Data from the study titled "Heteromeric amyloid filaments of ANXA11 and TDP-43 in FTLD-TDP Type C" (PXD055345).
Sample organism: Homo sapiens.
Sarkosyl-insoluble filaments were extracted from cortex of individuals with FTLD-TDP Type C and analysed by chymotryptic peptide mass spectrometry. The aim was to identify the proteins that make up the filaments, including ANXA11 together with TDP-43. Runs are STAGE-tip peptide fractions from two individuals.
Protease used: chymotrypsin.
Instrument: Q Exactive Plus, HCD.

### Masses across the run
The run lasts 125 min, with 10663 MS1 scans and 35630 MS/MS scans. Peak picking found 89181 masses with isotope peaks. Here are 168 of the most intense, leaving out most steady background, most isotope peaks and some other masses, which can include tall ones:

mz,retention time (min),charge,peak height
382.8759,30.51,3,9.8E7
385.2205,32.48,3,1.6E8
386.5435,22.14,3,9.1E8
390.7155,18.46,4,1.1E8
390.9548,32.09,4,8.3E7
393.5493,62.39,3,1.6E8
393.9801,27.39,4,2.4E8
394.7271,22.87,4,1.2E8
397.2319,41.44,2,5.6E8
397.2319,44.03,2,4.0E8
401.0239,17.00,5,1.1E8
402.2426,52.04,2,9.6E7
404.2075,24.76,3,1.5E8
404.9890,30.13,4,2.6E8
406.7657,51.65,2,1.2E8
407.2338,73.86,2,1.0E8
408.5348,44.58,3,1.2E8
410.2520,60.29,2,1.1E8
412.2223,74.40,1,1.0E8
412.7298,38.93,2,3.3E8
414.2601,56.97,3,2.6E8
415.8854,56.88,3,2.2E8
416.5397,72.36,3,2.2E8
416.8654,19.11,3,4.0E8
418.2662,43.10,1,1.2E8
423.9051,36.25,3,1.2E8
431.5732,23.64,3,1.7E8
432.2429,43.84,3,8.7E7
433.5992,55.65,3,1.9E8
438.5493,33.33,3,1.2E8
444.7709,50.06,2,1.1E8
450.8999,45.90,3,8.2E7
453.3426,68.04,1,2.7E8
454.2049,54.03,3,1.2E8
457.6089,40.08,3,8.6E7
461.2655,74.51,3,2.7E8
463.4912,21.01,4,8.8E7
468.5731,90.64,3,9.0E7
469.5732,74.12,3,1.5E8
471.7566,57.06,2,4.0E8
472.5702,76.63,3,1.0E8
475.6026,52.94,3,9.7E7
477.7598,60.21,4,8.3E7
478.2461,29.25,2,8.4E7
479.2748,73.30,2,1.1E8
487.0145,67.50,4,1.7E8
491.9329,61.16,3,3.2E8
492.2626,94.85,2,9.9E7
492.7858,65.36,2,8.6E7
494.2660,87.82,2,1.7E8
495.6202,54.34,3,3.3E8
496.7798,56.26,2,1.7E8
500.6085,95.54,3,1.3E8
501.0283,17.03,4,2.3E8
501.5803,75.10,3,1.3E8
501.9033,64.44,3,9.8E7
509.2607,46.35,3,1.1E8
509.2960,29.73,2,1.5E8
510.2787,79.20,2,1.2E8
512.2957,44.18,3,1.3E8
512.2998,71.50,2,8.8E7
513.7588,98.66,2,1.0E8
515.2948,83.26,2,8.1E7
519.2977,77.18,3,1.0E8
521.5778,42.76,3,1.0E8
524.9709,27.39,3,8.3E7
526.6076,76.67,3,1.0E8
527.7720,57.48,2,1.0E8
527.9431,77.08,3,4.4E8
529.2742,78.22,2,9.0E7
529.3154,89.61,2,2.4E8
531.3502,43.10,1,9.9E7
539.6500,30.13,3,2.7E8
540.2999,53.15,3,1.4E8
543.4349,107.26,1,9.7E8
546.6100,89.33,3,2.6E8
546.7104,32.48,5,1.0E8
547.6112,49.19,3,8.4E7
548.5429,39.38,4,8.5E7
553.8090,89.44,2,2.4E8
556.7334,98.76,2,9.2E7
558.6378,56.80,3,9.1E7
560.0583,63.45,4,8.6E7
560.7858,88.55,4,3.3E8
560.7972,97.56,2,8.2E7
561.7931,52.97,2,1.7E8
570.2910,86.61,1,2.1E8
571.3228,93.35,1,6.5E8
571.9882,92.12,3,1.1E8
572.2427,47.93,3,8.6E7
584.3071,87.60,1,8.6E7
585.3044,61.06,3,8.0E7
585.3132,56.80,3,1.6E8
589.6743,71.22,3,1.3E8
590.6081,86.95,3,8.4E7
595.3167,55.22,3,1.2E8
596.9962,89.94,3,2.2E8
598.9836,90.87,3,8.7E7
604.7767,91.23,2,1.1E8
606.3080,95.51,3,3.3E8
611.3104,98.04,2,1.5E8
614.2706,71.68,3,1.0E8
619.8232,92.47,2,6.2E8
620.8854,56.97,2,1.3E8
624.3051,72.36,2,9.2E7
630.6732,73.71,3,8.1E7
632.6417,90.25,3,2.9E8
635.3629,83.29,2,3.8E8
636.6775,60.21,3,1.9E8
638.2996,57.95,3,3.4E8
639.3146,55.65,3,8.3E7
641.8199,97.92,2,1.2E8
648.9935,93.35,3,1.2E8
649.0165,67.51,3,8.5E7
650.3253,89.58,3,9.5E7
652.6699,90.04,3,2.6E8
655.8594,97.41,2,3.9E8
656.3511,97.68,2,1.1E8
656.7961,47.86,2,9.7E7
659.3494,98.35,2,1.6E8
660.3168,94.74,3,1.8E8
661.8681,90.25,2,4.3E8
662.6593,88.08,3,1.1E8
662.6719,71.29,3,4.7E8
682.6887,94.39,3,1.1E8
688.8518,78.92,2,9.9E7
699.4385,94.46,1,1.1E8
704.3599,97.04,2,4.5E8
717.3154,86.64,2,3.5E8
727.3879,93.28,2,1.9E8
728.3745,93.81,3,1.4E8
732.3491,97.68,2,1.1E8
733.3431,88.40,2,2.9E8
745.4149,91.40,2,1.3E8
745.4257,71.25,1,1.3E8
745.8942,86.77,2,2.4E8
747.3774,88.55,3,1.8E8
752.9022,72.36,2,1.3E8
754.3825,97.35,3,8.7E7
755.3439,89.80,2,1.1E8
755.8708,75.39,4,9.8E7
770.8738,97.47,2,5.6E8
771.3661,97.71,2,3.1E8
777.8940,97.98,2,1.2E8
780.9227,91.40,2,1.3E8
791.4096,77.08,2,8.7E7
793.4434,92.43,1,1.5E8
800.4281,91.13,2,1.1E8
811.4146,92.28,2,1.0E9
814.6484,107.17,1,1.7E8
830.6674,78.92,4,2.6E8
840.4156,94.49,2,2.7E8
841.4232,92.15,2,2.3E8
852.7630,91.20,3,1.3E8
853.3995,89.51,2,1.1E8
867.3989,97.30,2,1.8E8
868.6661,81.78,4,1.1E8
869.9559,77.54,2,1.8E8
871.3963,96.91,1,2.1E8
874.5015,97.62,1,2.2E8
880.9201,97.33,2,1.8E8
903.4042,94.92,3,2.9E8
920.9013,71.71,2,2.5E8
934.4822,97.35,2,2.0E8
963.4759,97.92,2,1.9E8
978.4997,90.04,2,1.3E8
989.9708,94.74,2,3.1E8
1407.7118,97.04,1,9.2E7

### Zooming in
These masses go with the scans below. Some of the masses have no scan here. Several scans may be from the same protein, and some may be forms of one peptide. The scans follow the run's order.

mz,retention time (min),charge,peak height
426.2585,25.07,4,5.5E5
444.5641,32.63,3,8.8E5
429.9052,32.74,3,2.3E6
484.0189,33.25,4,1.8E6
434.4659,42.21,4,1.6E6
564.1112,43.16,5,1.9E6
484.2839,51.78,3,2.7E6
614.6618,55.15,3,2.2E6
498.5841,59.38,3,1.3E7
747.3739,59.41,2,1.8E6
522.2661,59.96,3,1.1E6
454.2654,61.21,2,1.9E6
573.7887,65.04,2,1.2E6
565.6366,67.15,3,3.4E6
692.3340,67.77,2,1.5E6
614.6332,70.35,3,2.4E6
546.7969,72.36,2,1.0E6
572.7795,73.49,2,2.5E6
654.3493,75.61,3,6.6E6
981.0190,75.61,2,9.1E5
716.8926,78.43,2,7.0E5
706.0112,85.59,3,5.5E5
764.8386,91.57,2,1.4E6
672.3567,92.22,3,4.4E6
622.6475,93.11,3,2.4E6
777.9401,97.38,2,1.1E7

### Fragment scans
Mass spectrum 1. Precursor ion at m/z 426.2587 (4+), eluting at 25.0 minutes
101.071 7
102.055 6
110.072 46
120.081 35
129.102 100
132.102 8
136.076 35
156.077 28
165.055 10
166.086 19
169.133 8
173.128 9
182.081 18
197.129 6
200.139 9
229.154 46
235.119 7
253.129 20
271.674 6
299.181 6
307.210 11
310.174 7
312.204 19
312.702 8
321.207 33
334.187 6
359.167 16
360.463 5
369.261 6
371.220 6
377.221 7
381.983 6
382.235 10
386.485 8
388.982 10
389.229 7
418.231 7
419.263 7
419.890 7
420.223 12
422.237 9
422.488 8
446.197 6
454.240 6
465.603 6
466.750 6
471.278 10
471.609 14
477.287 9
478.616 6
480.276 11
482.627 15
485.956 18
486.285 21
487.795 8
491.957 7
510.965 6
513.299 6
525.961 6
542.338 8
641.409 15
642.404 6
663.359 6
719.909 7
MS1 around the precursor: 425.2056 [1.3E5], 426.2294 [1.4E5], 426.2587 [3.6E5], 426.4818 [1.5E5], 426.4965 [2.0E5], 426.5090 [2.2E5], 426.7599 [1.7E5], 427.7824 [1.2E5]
Proposed peptide: RKEKVPVHKVGNTPL (0.90)
From: Peroxisomal carnitine O-octanoyltransferase (CROT, Q9UKG9)
Fragment annotation: y1 132.10, y2 229.15, b4 542.34, b4(2+) 271.67, b5 641.41, b5(2+) 321.21, b7(2+) 419.26, b8(2+) 487.80, b13(3+) 491.96, b5-H2O(2+) 312.20, int(PVH) 334.19, immonium E 102.06, immonium H 110.07

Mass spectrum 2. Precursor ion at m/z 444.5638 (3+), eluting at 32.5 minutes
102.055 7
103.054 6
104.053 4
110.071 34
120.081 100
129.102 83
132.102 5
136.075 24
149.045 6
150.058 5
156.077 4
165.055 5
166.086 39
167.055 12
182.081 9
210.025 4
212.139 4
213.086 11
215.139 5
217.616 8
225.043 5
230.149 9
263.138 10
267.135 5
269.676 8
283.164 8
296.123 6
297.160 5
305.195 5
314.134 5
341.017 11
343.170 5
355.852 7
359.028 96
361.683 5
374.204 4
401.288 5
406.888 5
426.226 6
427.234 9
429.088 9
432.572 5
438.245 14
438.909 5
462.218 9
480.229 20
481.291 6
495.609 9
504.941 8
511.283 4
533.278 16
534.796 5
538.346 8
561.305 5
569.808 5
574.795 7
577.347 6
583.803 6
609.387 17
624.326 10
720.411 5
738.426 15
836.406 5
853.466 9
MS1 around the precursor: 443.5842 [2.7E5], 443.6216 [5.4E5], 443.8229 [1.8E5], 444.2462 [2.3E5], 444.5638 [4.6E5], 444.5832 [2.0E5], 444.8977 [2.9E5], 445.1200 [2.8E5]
Proposed peptide: TKNKMLHPDTF (0.80)
From: Peroxisomal carnitine O-octanoyltransferase (CROT, Q9UKG9), if the peptide is right
Fragment annotation: y1 166.09, y2 267.14, b2 230.15, b7 853.47, b7(2+) 427.23, b9(2+) 533.28, b10(2+) 583.80, b2-H2O 212.14, b10-H2O(2+) 574.80, int(PDT-H2O) 296.12, int(PDT) 314.13, immonium M 104.05, immonium H 110.07, immonium F 120.08

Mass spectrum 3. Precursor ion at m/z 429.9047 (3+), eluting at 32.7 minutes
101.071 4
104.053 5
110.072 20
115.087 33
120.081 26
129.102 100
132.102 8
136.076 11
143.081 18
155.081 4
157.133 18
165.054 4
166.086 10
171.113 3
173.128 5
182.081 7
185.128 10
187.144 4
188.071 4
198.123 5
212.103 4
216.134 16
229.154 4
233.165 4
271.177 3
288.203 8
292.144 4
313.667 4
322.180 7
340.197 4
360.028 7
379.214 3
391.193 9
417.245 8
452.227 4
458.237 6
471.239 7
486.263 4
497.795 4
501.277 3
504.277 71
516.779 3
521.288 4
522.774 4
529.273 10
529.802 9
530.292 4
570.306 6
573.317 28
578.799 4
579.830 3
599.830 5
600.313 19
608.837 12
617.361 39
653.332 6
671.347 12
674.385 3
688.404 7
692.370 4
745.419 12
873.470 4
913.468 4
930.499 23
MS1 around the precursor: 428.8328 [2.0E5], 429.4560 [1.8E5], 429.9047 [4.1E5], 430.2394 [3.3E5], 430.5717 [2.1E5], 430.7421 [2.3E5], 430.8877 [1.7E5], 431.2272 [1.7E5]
Proposed peptide: KEDARASLERL (0.45) / KEDRAASLERL (0.40) / AASKGQGALSERL (0.05) / KEDARALSERL (0.05)
From: FYVE and coiled-coil domain-containing protein 1 (FYCO1, Q9BQS8), if the peptide is right
Fragment annotation for the leading candidate: y1 132.10, y2 288.20, y3 417.25, y5 617.36, y6 688.40, b5 600.31, b6 671.35, y2-NH3 271.18, b5-NH3(2+) 292.14, b6-H2O 653.33

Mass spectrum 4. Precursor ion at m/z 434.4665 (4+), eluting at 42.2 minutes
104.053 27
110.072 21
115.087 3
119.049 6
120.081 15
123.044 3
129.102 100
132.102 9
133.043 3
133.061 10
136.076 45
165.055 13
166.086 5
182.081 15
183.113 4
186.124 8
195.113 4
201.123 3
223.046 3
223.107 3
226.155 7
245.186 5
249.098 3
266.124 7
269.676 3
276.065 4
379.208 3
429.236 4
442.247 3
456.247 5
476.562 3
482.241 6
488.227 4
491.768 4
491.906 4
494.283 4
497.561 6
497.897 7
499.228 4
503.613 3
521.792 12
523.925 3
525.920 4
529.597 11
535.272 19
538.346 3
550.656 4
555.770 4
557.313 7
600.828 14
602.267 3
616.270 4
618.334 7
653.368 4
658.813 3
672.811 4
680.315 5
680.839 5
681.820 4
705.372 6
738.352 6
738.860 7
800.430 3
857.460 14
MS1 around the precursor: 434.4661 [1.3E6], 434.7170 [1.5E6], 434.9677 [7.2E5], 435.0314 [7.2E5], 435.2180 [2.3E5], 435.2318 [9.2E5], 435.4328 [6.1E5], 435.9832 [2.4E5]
Proposed peptide: MKDC[+57.0215]SAGKGFDRHLL (0.99)
From: Peroxisomal carnitine O-octanoyltransferase (CROT, Q9UKG9)
Fragment annotation: y1 132.10, y2 245.19, y4 538.35, y4(2+) 269.68, y5 653.37, y6 800.43, y7 857.46, y7(2+) 429.24, y9(2+) 521.79, y10(2+) 557.31, y11(2+) 600.83, y12(2+) 680.84, y13(2+) 738.35, y14(3+) 535.27, b13(3+) 497.56, immonium M 104.05, immonium H 110.07, immonium F 120.08, immonium C(cam) 133.04, b13(3+) isotope 497.90, y13(2+) isotope 738.86

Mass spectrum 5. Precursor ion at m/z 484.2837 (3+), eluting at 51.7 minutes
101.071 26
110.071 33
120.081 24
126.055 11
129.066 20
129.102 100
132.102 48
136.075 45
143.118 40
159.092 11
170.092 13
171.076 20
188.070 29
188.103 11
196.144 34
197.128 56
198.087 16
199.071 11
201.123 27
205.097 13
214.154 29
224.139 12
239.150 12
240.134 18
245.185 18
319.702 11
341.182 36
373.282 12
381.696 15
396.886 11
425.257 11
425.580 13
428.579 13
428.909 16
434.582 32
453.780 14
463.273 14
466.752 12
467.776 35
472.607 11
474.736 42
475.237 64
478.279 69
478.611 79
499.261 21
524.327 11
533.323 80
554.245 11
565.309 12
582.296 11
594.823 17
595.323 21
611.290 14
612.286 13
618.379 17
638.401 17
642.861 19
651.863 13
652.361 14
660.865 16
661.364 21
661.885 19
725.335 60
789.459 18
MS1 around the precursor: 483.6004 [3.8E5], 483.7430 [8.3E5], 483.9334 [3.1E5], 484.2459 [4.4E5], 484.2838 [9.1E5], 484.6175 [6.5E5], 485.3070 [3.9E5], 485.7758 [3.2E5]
Proposed peptide: QSGIGEKLHQKLL (0.99)
From: Peroxisomal carnitine O-octanoyltransferase (CROT, Q9UKG9)
Fragment annotation: y1 132.10, y2 245.19, y3 373.28, y5 638.40, y5(2+) 319.70, y9(2+) 533.32, y11(2+) 618.38, y12(2+) 661.89, y9-H2O(2+) 524.33, b2-H2O 198.09, b2-NH3 199.07, b9-H2O(2+) 466.75, b11-H2O(2+) 594.82, b11-NH3(2+) 595.32, b12-NH3(2+) 651.86, a1 101.07, a2 188.10, prec-H2O(3+) 478.28, prec-NH3(3+) 478.61, immonium H 110.07, b12-NH3(2+) isotope 652.36

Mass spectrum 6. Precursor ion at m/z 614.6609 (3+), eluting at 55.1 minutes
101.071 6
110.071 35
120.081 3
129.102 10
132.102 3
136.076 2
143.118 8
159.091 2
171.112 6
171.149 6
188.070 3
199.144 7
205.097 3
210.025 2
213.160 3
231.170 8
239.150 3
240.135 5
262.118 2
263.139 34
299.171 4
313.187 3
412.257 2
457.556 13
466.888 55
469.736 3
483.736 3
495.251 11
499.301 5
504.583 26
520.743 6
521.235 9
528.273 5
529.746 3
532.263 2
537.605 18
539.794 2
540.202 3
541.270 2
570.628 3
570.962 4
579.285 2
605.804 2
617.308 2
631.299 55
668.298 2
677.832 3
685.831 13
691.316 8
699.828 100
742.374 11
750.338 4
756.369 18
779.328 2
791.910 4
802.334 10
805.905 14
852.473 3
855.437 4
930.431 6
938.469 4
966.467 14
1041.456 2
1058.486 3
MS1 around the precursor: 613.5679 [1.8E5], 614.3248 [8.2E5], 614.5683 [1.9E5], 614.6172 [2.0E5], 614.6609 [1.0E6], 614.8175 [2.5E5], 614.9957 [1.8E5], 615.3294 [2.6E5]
Proposed peptide: FRTESEGRSPNHIVVL picked at isotope +1 (0.90)
From: Peroxisomal carnitine O-octanoyltransferase (CROT, Q9UKG9)
Fragment annotation: y1 132.10, y2 231.17, b6 750.34, b11(2+) 631.30, b12(2+) 699.83, b13(2+) 756.37, b14(2+) 805.91, b15(2+) 855.44, y2-H2O 213.16, b12-NH3(2+) 691.32, int(VV-CO) 171.15, int(VV) 199.14, immonium H 110.07, immonium F 120.08

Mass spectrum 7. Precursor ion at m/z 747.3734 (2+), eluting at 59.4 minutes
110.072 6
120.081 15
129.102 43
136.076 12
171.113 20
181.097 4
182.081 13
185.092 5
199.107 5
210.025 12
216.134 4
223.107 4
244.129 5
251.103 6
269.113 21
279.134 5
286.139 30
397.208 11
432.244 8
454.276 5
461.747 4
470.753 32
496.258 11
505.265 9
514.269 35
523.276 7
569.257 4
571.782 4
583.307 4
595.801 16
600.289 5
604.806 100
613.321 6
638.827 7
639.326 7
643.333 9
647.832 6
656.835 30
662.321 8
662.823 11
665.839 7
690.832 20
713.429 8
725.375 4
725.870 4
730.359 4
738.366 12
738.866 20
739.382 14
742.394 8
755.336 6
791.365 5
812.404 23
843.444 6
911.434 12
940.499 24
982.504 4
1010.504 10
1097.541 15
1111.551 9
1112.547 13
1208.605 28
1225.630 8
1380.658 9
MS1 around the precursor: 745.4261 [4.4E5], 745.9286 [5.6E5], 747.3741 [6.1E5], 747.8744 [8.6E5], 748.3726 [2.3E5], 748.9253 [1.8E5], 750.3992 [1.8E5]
Proposed peptide: IGDPTVRWGDKSY (0.99)
From: Peroxisomal carnitine O-octanoyltransferase (CROT, Q9UKG9)
Fragment annotation: y1 182.08, y2 269.11, y3 397.21, y5 569.26, y6 755.34, y7 911.43, y8 1010.50, y9 1111.55, y10 1208.61, y10(2+) 604.81, y11(2+) 662.32, y12 1380.66, y12(2+) 690.83, b2 171.11, b3 286.14, b6 583.31, b9 982.50, b10 1097.54, b11 1225.63, b11(2+) 613.32, b12(2+) 656.84, y2-H2O 251.10, y10-H2O(2+) 595.80, b12-H2O(2+) 647.83, prec-H2O(2+) 738.37, prec-NH3(2+) 738.87, int(PT-H2O) 181.10, int(PT) 199.11, int(KS) 216.13, int(DK) 244.13, int(PTVR) 454.28, immonium Y 136.08, y11(2+) isotope 662.82

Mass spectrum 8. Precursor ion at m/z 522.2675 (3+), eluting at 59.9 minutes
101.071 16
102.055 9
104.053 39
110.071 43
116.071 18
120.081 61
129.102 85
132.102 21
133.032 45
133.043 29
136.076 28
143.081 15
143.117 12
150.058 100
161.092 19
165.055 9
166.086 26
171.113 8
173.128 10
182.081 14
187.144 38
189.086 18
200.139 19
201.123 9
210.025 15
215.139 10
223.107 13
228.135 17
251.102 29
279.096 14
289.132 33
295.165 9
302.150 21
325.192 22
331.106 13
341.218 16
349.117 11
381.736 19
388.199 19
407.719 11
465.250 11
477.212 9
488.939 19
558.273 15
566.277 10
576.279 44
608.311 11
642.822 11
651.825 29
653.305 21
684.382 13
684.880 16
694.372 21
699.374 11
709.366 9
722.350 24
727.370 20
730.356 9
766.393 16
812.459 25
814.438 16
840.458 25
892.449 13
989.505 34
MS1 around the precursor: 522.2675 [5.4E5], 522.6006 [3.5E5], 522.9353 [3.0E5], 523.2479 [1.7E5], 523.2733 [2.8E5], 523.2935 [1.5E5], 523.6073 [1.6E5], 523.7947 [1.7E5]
Proposed peptide: STC[+57.0215]KVPGITRDSIM (0.99)
From: Peroxisomal carnitine O-octanoyltransferase (CROT, Q9UKG9)
Fragment annotation: y1 150.06, y6 722.35, y8 892.45, y9 989.51, b2 189.09, b3 349.12, b4 477.21, b5 576.28, b7 730.36, b11(2+) 608.31, b12(2+) 651.83, y5-H2O(2+) 302.15, b3-H2O 331.11, b5-H2O 558.27, b12-H2O(2+) 642.82, a2 161.09, int(C[+57.0215]KV) 388.20, immonium M 104.05, immonium C(cam) 133.04

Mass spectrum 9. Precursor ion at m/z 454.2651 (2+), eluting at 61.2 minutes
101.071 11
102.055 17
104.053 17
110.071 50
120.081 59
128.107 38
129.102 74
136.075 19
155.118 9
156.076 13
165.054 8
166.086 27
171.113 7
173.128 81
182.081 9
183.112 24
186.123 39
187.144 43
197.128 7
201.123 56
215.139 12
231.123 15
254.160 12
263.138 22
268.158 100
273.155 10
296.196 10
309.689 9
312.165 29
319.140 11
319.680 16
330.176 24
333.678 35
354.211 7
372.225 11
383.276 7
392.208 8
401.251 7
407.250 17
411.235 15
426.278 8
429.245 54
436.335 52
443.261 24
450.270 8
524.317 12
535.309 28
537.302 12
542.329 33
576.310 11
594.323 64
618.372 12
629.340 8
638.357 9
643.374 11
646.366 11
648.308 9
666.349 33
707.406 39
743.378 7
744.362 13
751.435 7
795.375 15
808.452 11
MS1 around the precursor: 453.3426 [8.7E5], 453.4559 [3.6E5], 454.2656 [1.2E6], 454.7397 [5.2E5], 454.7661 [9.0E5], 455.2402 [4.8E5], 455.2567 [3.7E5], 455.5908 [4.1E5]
Proposed peptide: VTIGSGKVF (0.99)
From: Glutamate receptor ionotropic, NMDA 2B (GRIN2B, Q13224) (or a close relative)
Fragment annotation: y1 166.09, y4 450.27, y5 537.30, y6 594.32, y7 707.41, y8 808.45, b2 201.12, b7 643.37, y6-H2O 576.31, b2-H2O 183.11, b3-H2O 296.20, a2 173.13, int(SGK) 273.16, int(GSGK) 330.18, int(SGKV) 372.23, immonium F 120.08

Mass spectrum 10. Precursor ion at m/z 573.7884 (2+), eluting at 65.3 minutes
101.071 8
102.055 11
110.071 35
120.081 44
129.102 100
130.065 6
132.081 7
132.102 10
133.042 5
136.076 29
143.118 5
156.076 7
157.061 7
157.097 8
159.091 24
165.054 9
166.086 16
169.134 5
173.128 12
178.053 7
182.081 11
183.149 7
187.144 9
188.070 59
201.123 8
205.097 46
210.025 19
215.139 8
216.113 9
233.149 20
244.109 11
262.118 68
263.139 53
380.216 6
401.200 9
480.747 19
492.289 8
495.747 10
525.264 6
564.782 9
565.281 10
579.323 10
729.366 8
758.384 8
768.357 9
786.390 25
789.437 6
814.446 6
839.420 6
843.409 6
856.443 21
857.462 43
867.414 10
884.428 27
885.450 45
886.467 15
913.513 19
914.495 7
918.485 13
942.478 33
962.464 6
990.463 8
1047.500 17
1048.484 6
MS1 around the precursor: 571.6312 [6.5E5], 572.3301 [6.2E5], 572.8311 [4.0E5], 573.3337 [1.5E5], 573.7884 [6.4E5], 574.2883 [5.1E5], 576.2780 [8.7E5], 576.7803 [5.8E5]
Proposed peptide: VGPMRGTSVGW (0.90)
Fragment annotation: y1 205.10, y2 262.12, y9(2+) 495.75, y10 1047.50, b2 157.10, b8 786.39, b9 885.45, b10 942.48, y2-H2O 244.11, a2 129.10, a9 857.46, prec-H2O(2+) 564.78, prec-NH3(2+) 565.28, immonium W 159.09

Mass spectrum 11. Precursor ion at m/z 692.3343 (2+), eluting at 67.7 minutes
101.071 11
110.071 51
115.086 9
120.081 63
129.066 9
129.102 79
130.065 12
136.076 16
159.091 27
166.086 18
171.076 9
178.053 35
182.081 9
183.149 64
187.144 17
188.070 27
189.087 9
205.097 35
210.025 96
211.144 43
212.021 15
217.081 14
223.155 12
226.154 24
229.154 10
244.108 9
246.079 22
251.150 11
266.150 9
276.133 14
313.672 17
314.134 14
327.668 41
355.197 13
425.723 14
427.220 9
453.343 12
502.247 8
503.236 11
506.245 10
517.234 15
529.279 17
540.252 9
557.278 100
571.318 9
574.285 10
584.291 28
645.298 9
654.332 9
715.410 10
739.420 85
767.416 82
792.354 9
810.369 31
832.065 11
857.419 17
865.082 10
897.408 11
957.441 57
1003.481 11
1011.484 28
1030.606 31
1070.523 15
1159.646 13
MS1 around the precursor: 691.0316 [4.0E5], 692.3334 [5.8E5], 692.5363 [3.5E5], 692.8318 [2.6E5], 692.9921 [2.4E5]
Proposed peptide: TDPLFSKSGGGGNF (0.90)
From: Peroxisomal carnitine O-octanoyltransferase (CROT, Q9UKG9)
Fragment annotation: y1 166.09, y9 810.37, y10 957.44, y11 1070.52, y12(2+) 584.29, b2 217.08, b3 314.13, b4 427.22, b5 574.29, y9-H2O 792.35, a2 189.09, immonium F 120.08

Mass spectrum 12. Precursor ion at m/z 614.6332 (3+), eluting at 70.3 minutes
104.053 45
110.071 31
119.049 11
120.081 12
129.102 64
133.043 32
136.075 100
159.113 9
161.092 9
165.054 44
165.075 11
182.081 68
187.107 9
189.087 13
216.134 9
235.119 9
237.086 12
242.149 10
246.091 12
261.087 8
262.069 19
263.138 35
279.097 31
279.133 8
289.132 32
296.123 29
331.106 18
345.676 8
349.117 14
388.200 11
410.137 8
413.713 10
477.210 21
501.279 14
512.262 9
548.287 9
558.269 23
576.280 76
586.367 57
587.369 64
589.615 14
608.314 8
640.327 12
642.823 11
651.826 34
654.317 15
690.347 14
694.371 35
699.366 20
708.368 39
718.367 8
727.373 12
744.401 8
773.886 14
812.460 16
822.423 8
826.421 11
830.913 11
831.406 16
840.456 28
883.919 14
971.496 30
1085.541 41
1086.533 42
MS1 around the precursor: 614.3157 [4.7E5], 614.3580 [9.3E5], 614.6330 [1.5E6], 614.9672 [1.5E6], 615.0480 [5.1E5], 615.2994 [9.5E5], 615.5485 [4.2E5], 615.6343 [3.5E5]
Against scan 8, this peptide measures about 277.10 Da heavier. Shared peaks include that scan's b2, b3, b4, b5, b11(2+) and b12(2+).
Proposed peptide: STC[+57.0215]KVPGITRDSIMNY (0.99)
From: Peroxisomal carnitine O-octanoyltransferase (CROT, Q9UKG9)
Fragment annotation: y1 182.08, y2 296.12, b2 189.09, b3 349.12, b4 477.21, b5 576.28, b11(2+) 608.31, b12(2+) 651.83, b13(2+) 708.37, b14(2+) 773.89, b15(2+) 830.91, y2-NH3 279.10, y3-NH3 410.14, b3-H2O 331.11, b5-H2O 558.27, b8-NH3(2+) 413.71, b12-H2O(2+) 642.82, b13-H2O(2+) 699.37, a2 161.09, a5 548.29, int(MN) 246.09, int(C[+57.0215]K) 289.13, int(C[+57.0215]KV) 388.20, immonium M 104.05, immonium C(cam) 133.04, immonium Y 136.08

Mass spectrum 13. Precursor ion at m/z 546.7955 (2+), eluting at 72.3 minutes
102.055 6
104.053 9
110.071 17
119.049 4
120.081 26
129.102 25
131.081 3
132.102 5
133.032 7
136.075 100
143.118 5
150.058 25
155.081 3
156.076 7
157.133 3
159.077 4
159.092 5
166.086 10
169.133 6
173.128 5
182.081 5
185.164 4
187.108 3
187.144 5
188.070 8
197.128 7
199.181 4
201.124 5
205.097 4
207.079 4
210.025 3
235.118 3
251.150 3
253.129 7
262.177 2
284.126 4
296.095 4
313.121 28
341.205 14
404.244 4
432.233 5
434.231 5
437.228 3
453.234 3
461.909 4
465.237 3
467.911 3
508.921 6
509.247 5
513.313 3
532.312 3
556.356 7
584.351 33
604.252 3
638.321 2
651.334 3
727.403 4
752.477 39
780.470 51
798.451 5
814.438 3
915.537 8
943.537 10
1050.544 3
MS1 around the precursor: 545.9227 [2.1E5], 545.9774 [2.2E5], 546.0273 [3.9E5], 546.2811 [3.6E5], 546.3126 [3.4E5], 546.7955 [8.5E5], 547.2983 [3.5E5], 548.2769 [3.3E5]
Proposed peptide: RISVGAPVYM (0.99)
From: Core histone macro-H2A.2 (MACROH2A2, Q9P0M6)
Fragment annotation: y1 150.06, y2 313.12, b5 513.31, b6 584.35, b7(2+) 341.21, b8 780.47, b9 943.54, a6 556.36, a8 752.48, a9 915.54, int(PV-CO) 169.13, int(IS-CO) 173.13, int(SV) 187.11, int(PV) 197.13, int(IS) 201.12, immonium M 104.05, immonium Y 136.08

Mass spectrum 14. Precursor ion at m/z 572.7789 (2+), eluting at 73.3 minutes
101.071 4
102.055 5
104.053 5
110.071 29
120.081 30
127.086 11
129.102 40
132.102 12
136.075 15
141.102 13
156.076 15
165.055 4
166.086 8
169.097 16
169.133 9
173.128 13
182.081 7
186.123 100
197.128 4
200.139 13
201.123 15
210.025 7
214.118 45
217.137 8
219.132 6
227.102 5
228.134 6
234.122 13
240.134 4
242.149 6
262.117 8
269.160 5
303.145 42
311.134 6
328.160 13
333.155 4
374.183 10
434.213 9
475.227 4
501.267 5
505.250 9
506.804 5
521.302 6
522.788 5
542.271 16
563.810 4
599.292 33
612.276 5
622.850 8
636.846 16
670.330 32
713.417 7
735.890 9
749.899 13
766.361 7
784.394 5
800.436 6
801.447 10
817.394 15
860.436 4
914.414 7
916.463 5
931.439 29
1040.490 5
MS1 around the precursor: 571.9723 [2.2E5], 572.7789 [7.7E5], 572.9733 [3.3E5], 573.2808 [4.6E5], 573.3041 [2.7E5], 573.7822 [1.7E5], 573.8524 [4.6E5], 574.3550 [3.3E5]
Proposed peptide: NVNFAGPAAHF (0.99)
From: Peroxisomal carnitine O-octanoyltransferase (CROT, Q9UKG9)
Fragment annotation: y1 166.09, y2 303.15, y3 374.18, y5 542.27, y6 599.29, y7 670.33, y8 817.39, y9 931.44, b2 214.12, b3 328.16, b4 475.23, y9-NH3 914.41, b3-NH3 311.13, a2 186.12, int(PA-CO) 141.10, int(PA) 169.10, int(NF-CO) 234.12, int(PAA) 240.13, int(NF) 262.12, int(NFA) 333.16, immonium H 110.07, immonium F 120.08

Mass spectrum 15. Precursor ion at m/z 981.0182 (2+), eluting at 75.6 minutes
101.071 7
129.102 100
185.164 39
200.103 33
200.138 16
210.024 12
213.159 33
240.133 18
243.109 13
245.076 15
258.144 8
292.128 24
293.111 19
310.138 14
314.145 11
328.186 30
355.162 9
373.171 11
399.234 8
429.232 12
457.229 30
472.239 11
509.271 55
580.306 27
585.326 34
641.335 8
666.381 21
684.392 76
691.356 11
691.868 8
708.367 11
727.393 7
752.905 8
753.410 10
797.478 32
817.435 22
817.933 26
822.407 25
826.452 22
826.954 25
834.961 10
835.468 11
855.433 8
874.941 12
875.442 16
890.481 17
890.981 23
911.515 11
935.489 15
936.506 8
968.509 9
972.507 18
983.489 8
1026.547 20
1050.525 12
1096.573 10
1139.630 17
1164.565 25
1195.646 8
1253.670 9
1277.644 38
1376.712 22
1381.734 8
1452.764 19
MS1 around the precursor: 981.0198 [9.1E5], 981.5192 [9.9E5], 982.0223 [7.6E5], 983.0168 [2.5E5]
Proposed peptide: IVDEKVLNDINQAKAQY (0.99)
From: Peroxisomal carnitine O-octanoyltransferase (CROT, Q9UKG9)
Fragment annotation: y2 310.14, y4 509.27, y5 580.31, y6 708.37, y7 822.41, y8 935.49, y9 1050.53, y10 1164.57, y11 1277.64, y12 1376.71, y13(2+) 752.91, y14(2+) 817.44, y15(2+) 874.94, b2 213.16, b3 328.19, b4 457.23, b5 585.33, b6 684.39, b7 797.48, b8 911.52, b9 1026.55, b10 1139.63, b11 1253.67, b12 1381.73, b13 1452.76, b15(2+) 826.45, b16(2+) 890.48, y2-H2O 292.13, y2-NH3 293.11, b6-H2O 666.38, b15-NH3(2+) 817.93, a2 185.16, a4 429.23, prec-NH3(2+) 972.51, int(QA) 200.10, int(AK) 200.14, int(EK-H2O) 240.13, int(NQ) 243.11, int(DE) 245.08, int(EK) 258.14, int(NQA) 314.15, int(DEK-H2O) 355.16, int(DEK) 373.17, int(QAKA) 399.23, int(VDEK) 472.24, immonium Q 101.07, y13(2+) isotope 753.41, b15(2+) isotope 826.95, y15(2+) isotope 875.44, b16(2+) isotope 890.98

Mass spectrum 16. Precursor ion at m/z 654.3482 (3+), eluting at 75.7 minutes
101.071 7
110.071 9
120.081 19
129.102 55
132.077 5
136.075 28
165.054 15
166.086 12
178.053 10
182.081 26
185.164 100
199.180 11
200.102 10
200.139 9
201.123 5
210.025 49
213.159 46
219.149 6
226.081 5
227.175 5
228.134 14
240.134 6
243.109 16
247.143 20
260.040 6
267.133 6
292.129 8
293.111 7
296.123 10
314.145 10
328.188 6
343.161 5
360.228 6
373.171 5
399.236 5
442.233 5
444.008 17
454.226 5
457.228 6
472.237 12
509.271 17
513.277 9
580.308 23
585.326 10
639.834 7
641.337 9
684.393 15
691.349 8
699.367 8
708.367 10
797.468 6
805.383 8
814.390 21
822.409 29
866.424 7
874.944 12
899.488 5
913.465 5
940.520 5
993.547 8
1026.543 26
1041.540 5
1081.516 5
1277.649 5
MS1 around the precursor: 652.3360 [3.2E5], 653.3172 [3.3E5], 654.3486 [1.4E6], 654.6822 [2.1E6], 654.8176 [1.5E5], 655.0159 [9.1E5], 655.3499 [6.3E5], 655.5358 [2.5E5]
The same neutral mass as scan 15, at another charge and at about the same time. The peaks in common include that scan's b7, b9, y4, y5, y6, y7, y11 and y15(2+).
Proposed peptide: IVDEKVLNDINQAKAQY (0.99)
From: Peroxisomal carnitine O-octanoyltransferase (CROT, Q9UKG9)
Fragment annotation: y1 182.08, y4 509.27, y5 580.31, y6 708.37, y7 822.41, y11 1277.65, y15(2+) 874.94, b2 213.16, b3 328.19, b4 457.23, b5 585.33, b6 684.39, b7 797.47, b9 1026.54, y2-H2O 292.13, y2-NH3 293.11, y7-NH3 805.38, y15-NH3(2+) 866.42, a2 185.16, int(QA) 200.10, int(AK) 200.14, int(LN) 228.13, int(NQ) 243.11, int(NQA) 314.15, int(LND) 343.16, int(DEK) 373.17, int(QAKA) 399.24, int(VDEK) 472.24, immonium Q 101.07, immonium Y 136.08

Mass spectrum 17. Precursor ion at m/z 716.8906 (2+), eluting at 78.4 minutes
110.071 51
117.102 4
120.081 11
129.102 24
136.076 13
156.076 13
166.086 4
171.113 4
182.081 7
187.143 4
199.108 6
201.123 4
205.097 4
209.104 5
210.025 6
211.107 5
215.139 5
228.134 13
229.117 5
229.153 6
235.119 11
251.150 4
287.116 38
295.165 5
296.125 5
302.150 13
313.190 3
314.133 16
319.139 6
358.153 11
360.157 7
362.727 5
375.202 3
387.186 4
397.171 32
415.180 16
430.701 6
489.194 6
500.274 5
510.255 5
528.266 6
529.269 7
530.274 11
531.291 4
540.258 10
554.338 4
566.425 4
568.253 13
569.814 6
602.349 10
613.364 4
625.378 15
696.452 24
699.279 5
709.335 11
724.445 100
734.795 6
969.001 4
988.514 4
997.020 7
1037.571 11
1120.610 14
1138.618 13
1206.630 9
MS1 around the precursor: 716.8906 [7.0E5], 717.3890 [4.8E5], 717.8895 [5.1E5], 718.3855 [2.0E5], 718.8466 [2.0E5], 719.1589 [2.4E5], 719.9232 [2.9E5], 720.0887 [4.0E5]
Proposed peptide: RAGAVVAVPTDTLY (0.90)
From: Threonylcarbamoyl-AMP synthase (YRDC, Q86U90)
Fragment annotation: y1 182.08, y2 295.17, y6 709.34, b6 554.34, b7 625.38, b7(2+) 313.19, b8 724.45, b8(2+) 362.73, b11 1037.57, b12 1138.62, b12(2+) 569.81, b12-H2O 1120.61, a8 696.45, int(GAV) 228.13, int(PTD-H2O) 296.13, int(PTD) 314.13, int(PTDT) 415.18, int(PTDTL) 528.27, immonium Y 136.08

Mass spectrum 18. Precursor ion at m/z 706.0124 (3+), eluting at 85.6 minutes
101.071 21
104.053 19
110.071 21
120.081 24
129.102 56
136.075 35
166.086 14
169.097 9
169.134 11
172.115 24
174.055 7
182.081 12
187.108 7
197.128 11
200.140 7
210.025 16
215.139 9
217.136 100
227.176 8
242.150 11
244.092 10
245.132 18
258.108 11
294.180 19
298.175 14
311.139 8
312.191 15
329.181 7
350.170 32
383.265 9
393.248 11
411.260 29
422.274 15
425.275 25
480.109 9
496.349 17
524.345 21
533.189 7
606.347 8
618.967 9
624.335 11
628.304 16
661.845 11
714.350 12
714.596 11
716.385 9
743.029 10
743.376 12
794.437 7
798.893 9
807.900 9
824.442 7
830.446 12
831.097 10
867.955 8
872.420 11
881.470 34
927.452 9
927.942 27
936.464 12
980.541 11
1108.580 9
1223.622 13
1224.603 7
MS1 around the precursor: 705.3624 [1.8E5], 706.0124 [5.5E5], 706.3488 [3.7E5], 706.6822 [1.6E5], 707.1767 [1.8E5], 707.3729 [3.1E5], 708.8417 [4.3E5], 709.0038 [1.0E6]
Proposed peptide: MIQEEYVDQVSGLSDKKF (0.99)
From: Glutamate receptor ionotropic, NMDA 2B (GRIN2B, Q13224)
Fragment annotation: y1 166.09, y2 294.18, y3 422.27, y5 624.34, y7 794.44, y8 881.47, y9 980.54, y11 1223.62, y12(2+) 661.85, y13(2+) 743.38, y14(2+) 807.90, y15(2+) 872.42, b2 245.13, y14-H2O(2+) 798.89, y16-H2O(2+) 927.45, y16-NH3(2+) 927.94, a2 217.14, int(VS-H2O) 169.10, int(VS) 187.11, int(IQ) 242.15, int(DQ) 244.09, int(QE) 258.11, immonium Q 101.07, immonium M 104.05, immonium F 120.08, immonium Y 136.08

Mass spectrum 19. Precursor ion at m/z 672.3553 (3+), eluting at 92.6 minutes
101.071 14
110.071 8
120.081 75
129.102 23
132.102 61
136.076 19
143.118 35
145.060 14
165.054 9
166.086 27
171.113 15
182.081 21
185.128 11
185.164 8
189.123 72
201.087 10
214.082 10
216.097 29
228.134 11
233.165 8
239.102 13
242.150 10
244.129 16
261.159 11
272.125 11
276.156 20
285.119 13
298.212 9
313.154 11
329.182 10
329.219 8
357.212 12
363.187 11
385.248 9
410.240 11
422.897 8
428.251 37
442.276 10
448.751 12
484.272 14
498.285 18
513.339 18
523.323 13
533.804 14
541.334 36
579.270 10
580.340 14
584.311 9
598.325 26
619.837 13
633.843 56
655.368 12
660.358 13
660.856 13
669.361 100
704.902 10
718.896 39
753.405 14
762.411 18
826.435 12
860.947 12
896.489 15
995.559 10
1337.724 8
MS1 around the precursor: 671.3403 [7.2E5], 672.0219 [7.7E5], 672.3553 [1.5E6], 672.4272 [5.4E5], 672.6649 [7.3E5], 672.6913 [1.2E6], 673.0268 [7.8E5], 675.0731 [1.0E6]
Proposed peptide: RKSQGPLEVAEAAVSQSSGL picked at isotope +1 (0.98)
From: Core histone macro-H2A.2 (MACROH2A2, Q9P0M6)
Fragment annotation: y1 132.10, y2 189.12, y3 276.16, y4 363.19, b8 896.49, b8(2+) 448.75, b9 995.56, b9(2+) 498.29, b10(2+) 533.80, b11(2+) 598.33, b12(2+) 633.84, b13 1337.72, b13(2+) 669.36, b14(2+) 718.90, b15(2+) 762.41, b16(2+) 826.44, y2-H2O 171.11, b13-H2O(2+) 660.36, b15-H2O(2+) 753.41, b17-H2O(2+) 860.95, int(SG) 145.06, int(AE) 201.09, int(SQ) 216.10, int(AAV) 242.15, int(AEA) 272.13, int(AAVS) 329.18, immonium Q 101.07, b13-H2O(2+) isotope 660.86

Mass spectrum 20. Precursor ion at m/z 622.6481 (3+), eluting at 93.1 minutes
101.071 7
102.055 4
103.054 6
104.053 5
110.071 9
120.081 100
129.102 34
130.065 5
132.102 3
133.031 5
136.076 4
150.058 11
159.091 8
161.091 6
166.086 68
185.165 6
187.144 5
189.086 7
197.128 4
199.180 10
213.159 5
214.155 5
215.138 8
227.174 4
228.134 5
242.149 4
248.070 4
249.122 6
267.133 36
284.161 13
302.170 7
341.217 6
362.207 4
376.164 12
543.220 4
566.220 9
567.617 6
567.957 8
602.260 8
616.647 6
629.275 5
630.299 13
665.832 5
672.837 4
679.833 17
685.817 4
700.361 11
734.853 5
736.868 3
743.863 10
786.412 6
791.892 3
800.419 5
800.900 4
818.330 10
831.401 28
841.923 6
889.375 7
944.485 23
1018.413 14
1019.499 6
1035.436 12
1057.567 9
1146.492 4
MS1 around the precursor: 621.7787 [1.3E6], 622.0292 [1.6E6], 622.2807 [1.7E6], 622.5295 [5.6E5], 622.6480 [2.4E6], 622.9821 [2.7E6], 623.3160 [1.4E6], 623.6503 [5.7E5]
Proposed peptide: KSC[+57.0215]PETDAEKLVQLTF (0.99)
From: Peroxisomal carnitine O-octanoyltransferase (CROT, Q9UKG9)
Fragment annotation: y1 166.09, y2 267.13, b3 376.16, b5 602.26, b7 818.33, b8 889.38, b9 1018.41, b11(2+) 630.30, b12(2+) 679.83, b13(2+) 743.86, y2-H2O 249.12, y3-H2O 362.21, b13-H2O(2+) 734.85, b14-NH3(2+) 791.89, b15-H2O(2+) 841.92, prec-H2O(3+) 616.65, int(LV-CO) 185.17, int(LT-CO) 187.14, int(LT-H2O) 197.13, int(LV) 213.16, int(QL-CO) 214.16, int(LT) 215.14, int(VQ) 228.13, int(QL) 242.15, int(SC[+57.0215]) 248.07, int(LVQ) 341.22, immonium Q 101.07, immonium E 102.06, immonium F 120.08

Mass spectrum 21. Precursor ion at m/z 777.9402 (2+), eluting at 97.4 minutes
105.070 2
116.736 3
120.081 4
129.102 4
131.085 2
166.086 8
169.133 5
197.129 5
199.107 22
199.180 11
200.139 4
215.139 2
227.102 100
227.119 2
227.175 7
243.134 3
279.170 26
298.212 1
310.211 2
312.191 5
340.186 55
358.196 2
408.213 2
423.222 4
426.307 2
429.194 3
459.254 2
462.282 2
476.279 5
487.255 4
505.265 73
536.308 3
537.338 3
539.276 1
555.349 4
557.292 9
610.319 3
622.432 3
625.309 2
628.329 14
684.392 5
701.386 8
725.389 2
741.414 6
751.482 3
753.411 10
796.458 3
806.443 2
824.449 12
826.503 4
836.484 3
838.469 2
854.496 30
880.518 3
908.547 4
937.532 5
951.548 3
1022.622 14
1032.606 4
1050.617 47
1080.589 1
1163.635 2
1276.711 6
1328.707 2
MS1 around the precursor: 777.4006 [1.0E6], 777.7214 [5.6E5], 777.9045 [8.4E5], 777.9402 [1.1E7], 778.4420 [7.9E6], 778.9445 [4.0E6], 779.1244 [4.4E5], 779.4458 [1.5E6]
Proposed peptide: LIAKEEGLPVPELF (0.99)
From: Peroxisomal carnitine O-octanoyltransferase (CROT, Q9UKG9)
Fragment annotation: y1 166.09, y2 279.17, y3 408.21, y4 505.27, y6 701.39, y12 1328.71, b2 227.18, b3 298.21, b4 426.31, b5 555.35, b6 684.39, b7 741.41, b8 854.50, b9 951.55, b9(2+) 476.28, b10 1050.62, b12 1276.71, y4-H2O 487.26, y7-H2O 796.46, b5-H2O 537.34, b8-H2O 836.48, b10-H2O 1032.61, a2 199.18, a8 826.50, a10 1022.62, int(PV-CO) 169.13, int(PV) 197.13, int(PE-CO) 199.11, int(AK) 200.14, int(EL-CO) 215.14, int(PE) 227.10, int(EL) 243.13, int(LPV) 310.21, int(PEL) 340.19, int(PVPE) 423.22, int(EEGL) 429.19, int(PVPEL) 536.31, immonium F 120.08

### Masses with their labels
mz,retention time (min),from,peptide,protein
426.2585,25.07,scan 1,RKEKVPVHKVGNTPL,CROT
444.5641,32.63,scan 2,TKNKMLHPDTF (uncertain),"CROT, if the peptide is right"
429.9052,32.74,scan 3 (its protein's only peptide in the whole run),KEDARASLERL (only a guess),"FYCO1, if the peptide is right (rests on one peptide)"
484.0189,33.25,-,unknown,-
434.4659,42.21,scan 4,MKDC[+57.0215]SAGKGFDRHLL,CROT
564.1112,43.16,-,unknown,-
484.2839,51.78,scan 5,QSGIGEKLHQKLL,CROT
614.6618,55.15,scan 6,FRTESEGRSPNHIVVL picked at isotope +1,CROT
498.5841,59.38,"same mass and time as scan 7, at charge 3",IGDPTVRWGDKSY,CROT
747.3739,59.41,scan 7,IGDPTVRWGDKSY,CROT
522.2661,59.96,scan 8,STC[+57.0215]KVPGITRDSIM,CROT
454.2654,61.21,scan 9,VTIGSGKVF,GRIN2B (or a close relative)
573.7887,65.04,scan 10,VGPMRGTSVGW,-
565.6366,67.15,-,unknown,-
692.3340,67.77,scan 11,TDPLFSKSGGGGNF,CROT
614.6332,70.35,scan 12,STC[+57.0215]KVPGITRDSIMNY,CROT
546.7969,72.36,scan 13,RISVGAPVYM,MACROH2A2
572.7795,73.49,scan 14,NVNFAGPAAHF,CROT
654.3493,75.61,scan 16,IVDEKVLNDINQAKAQY,CROT
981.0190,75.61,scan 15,IVDEKVLNDINQAKAQY,CROT
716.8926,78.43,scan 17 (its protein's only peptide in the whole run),RAGAVVAVPTDTLY,YRDC (rests on one peptide)
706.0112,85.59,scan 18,MIQEEYVDQVSGLSDKKF,GRIN2B
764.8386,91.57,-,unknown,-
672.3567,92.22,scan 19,RKSQGPLEVAEAAVSQSSGL picked at isotope +1,MACROH2A2
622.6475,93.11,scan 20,KSC[+57.0215]PETDAEKLVQLTF,CROT
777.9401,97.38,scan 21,LIAKEEGLPVPELF,CROT

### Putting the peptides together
- Scans 1, 4, 5, 6, 7, 8, 11, 12, 14, 15, 16, 20 and 21: 12 peptides of Peroxisomal carnitine O-octanoyltransferase (CROT, Q9UKG9). These scans cover residues 59-71, 100-110, 140-154, 164-195, 299-311, 371-387, 494-508, 512-539 and 582-597 of its 612 residues. Scan 2 may belong here too.
- Scans 9 and 18: 2 peptides of Glutamate receptor ionotropic, NMDA 2B (GRIN2B, Q13224). These scans cover residues 654-671 and 749-757 of its 1484 residues. 1 of the peptides could also come from a close relative.
- Scans 13 and 19: 2 peptides of Core histone macro-H2A.2 (MACROH2A2, Q9P0M6). These scans cover residues 40-49 and 249-268 of its 372 residues.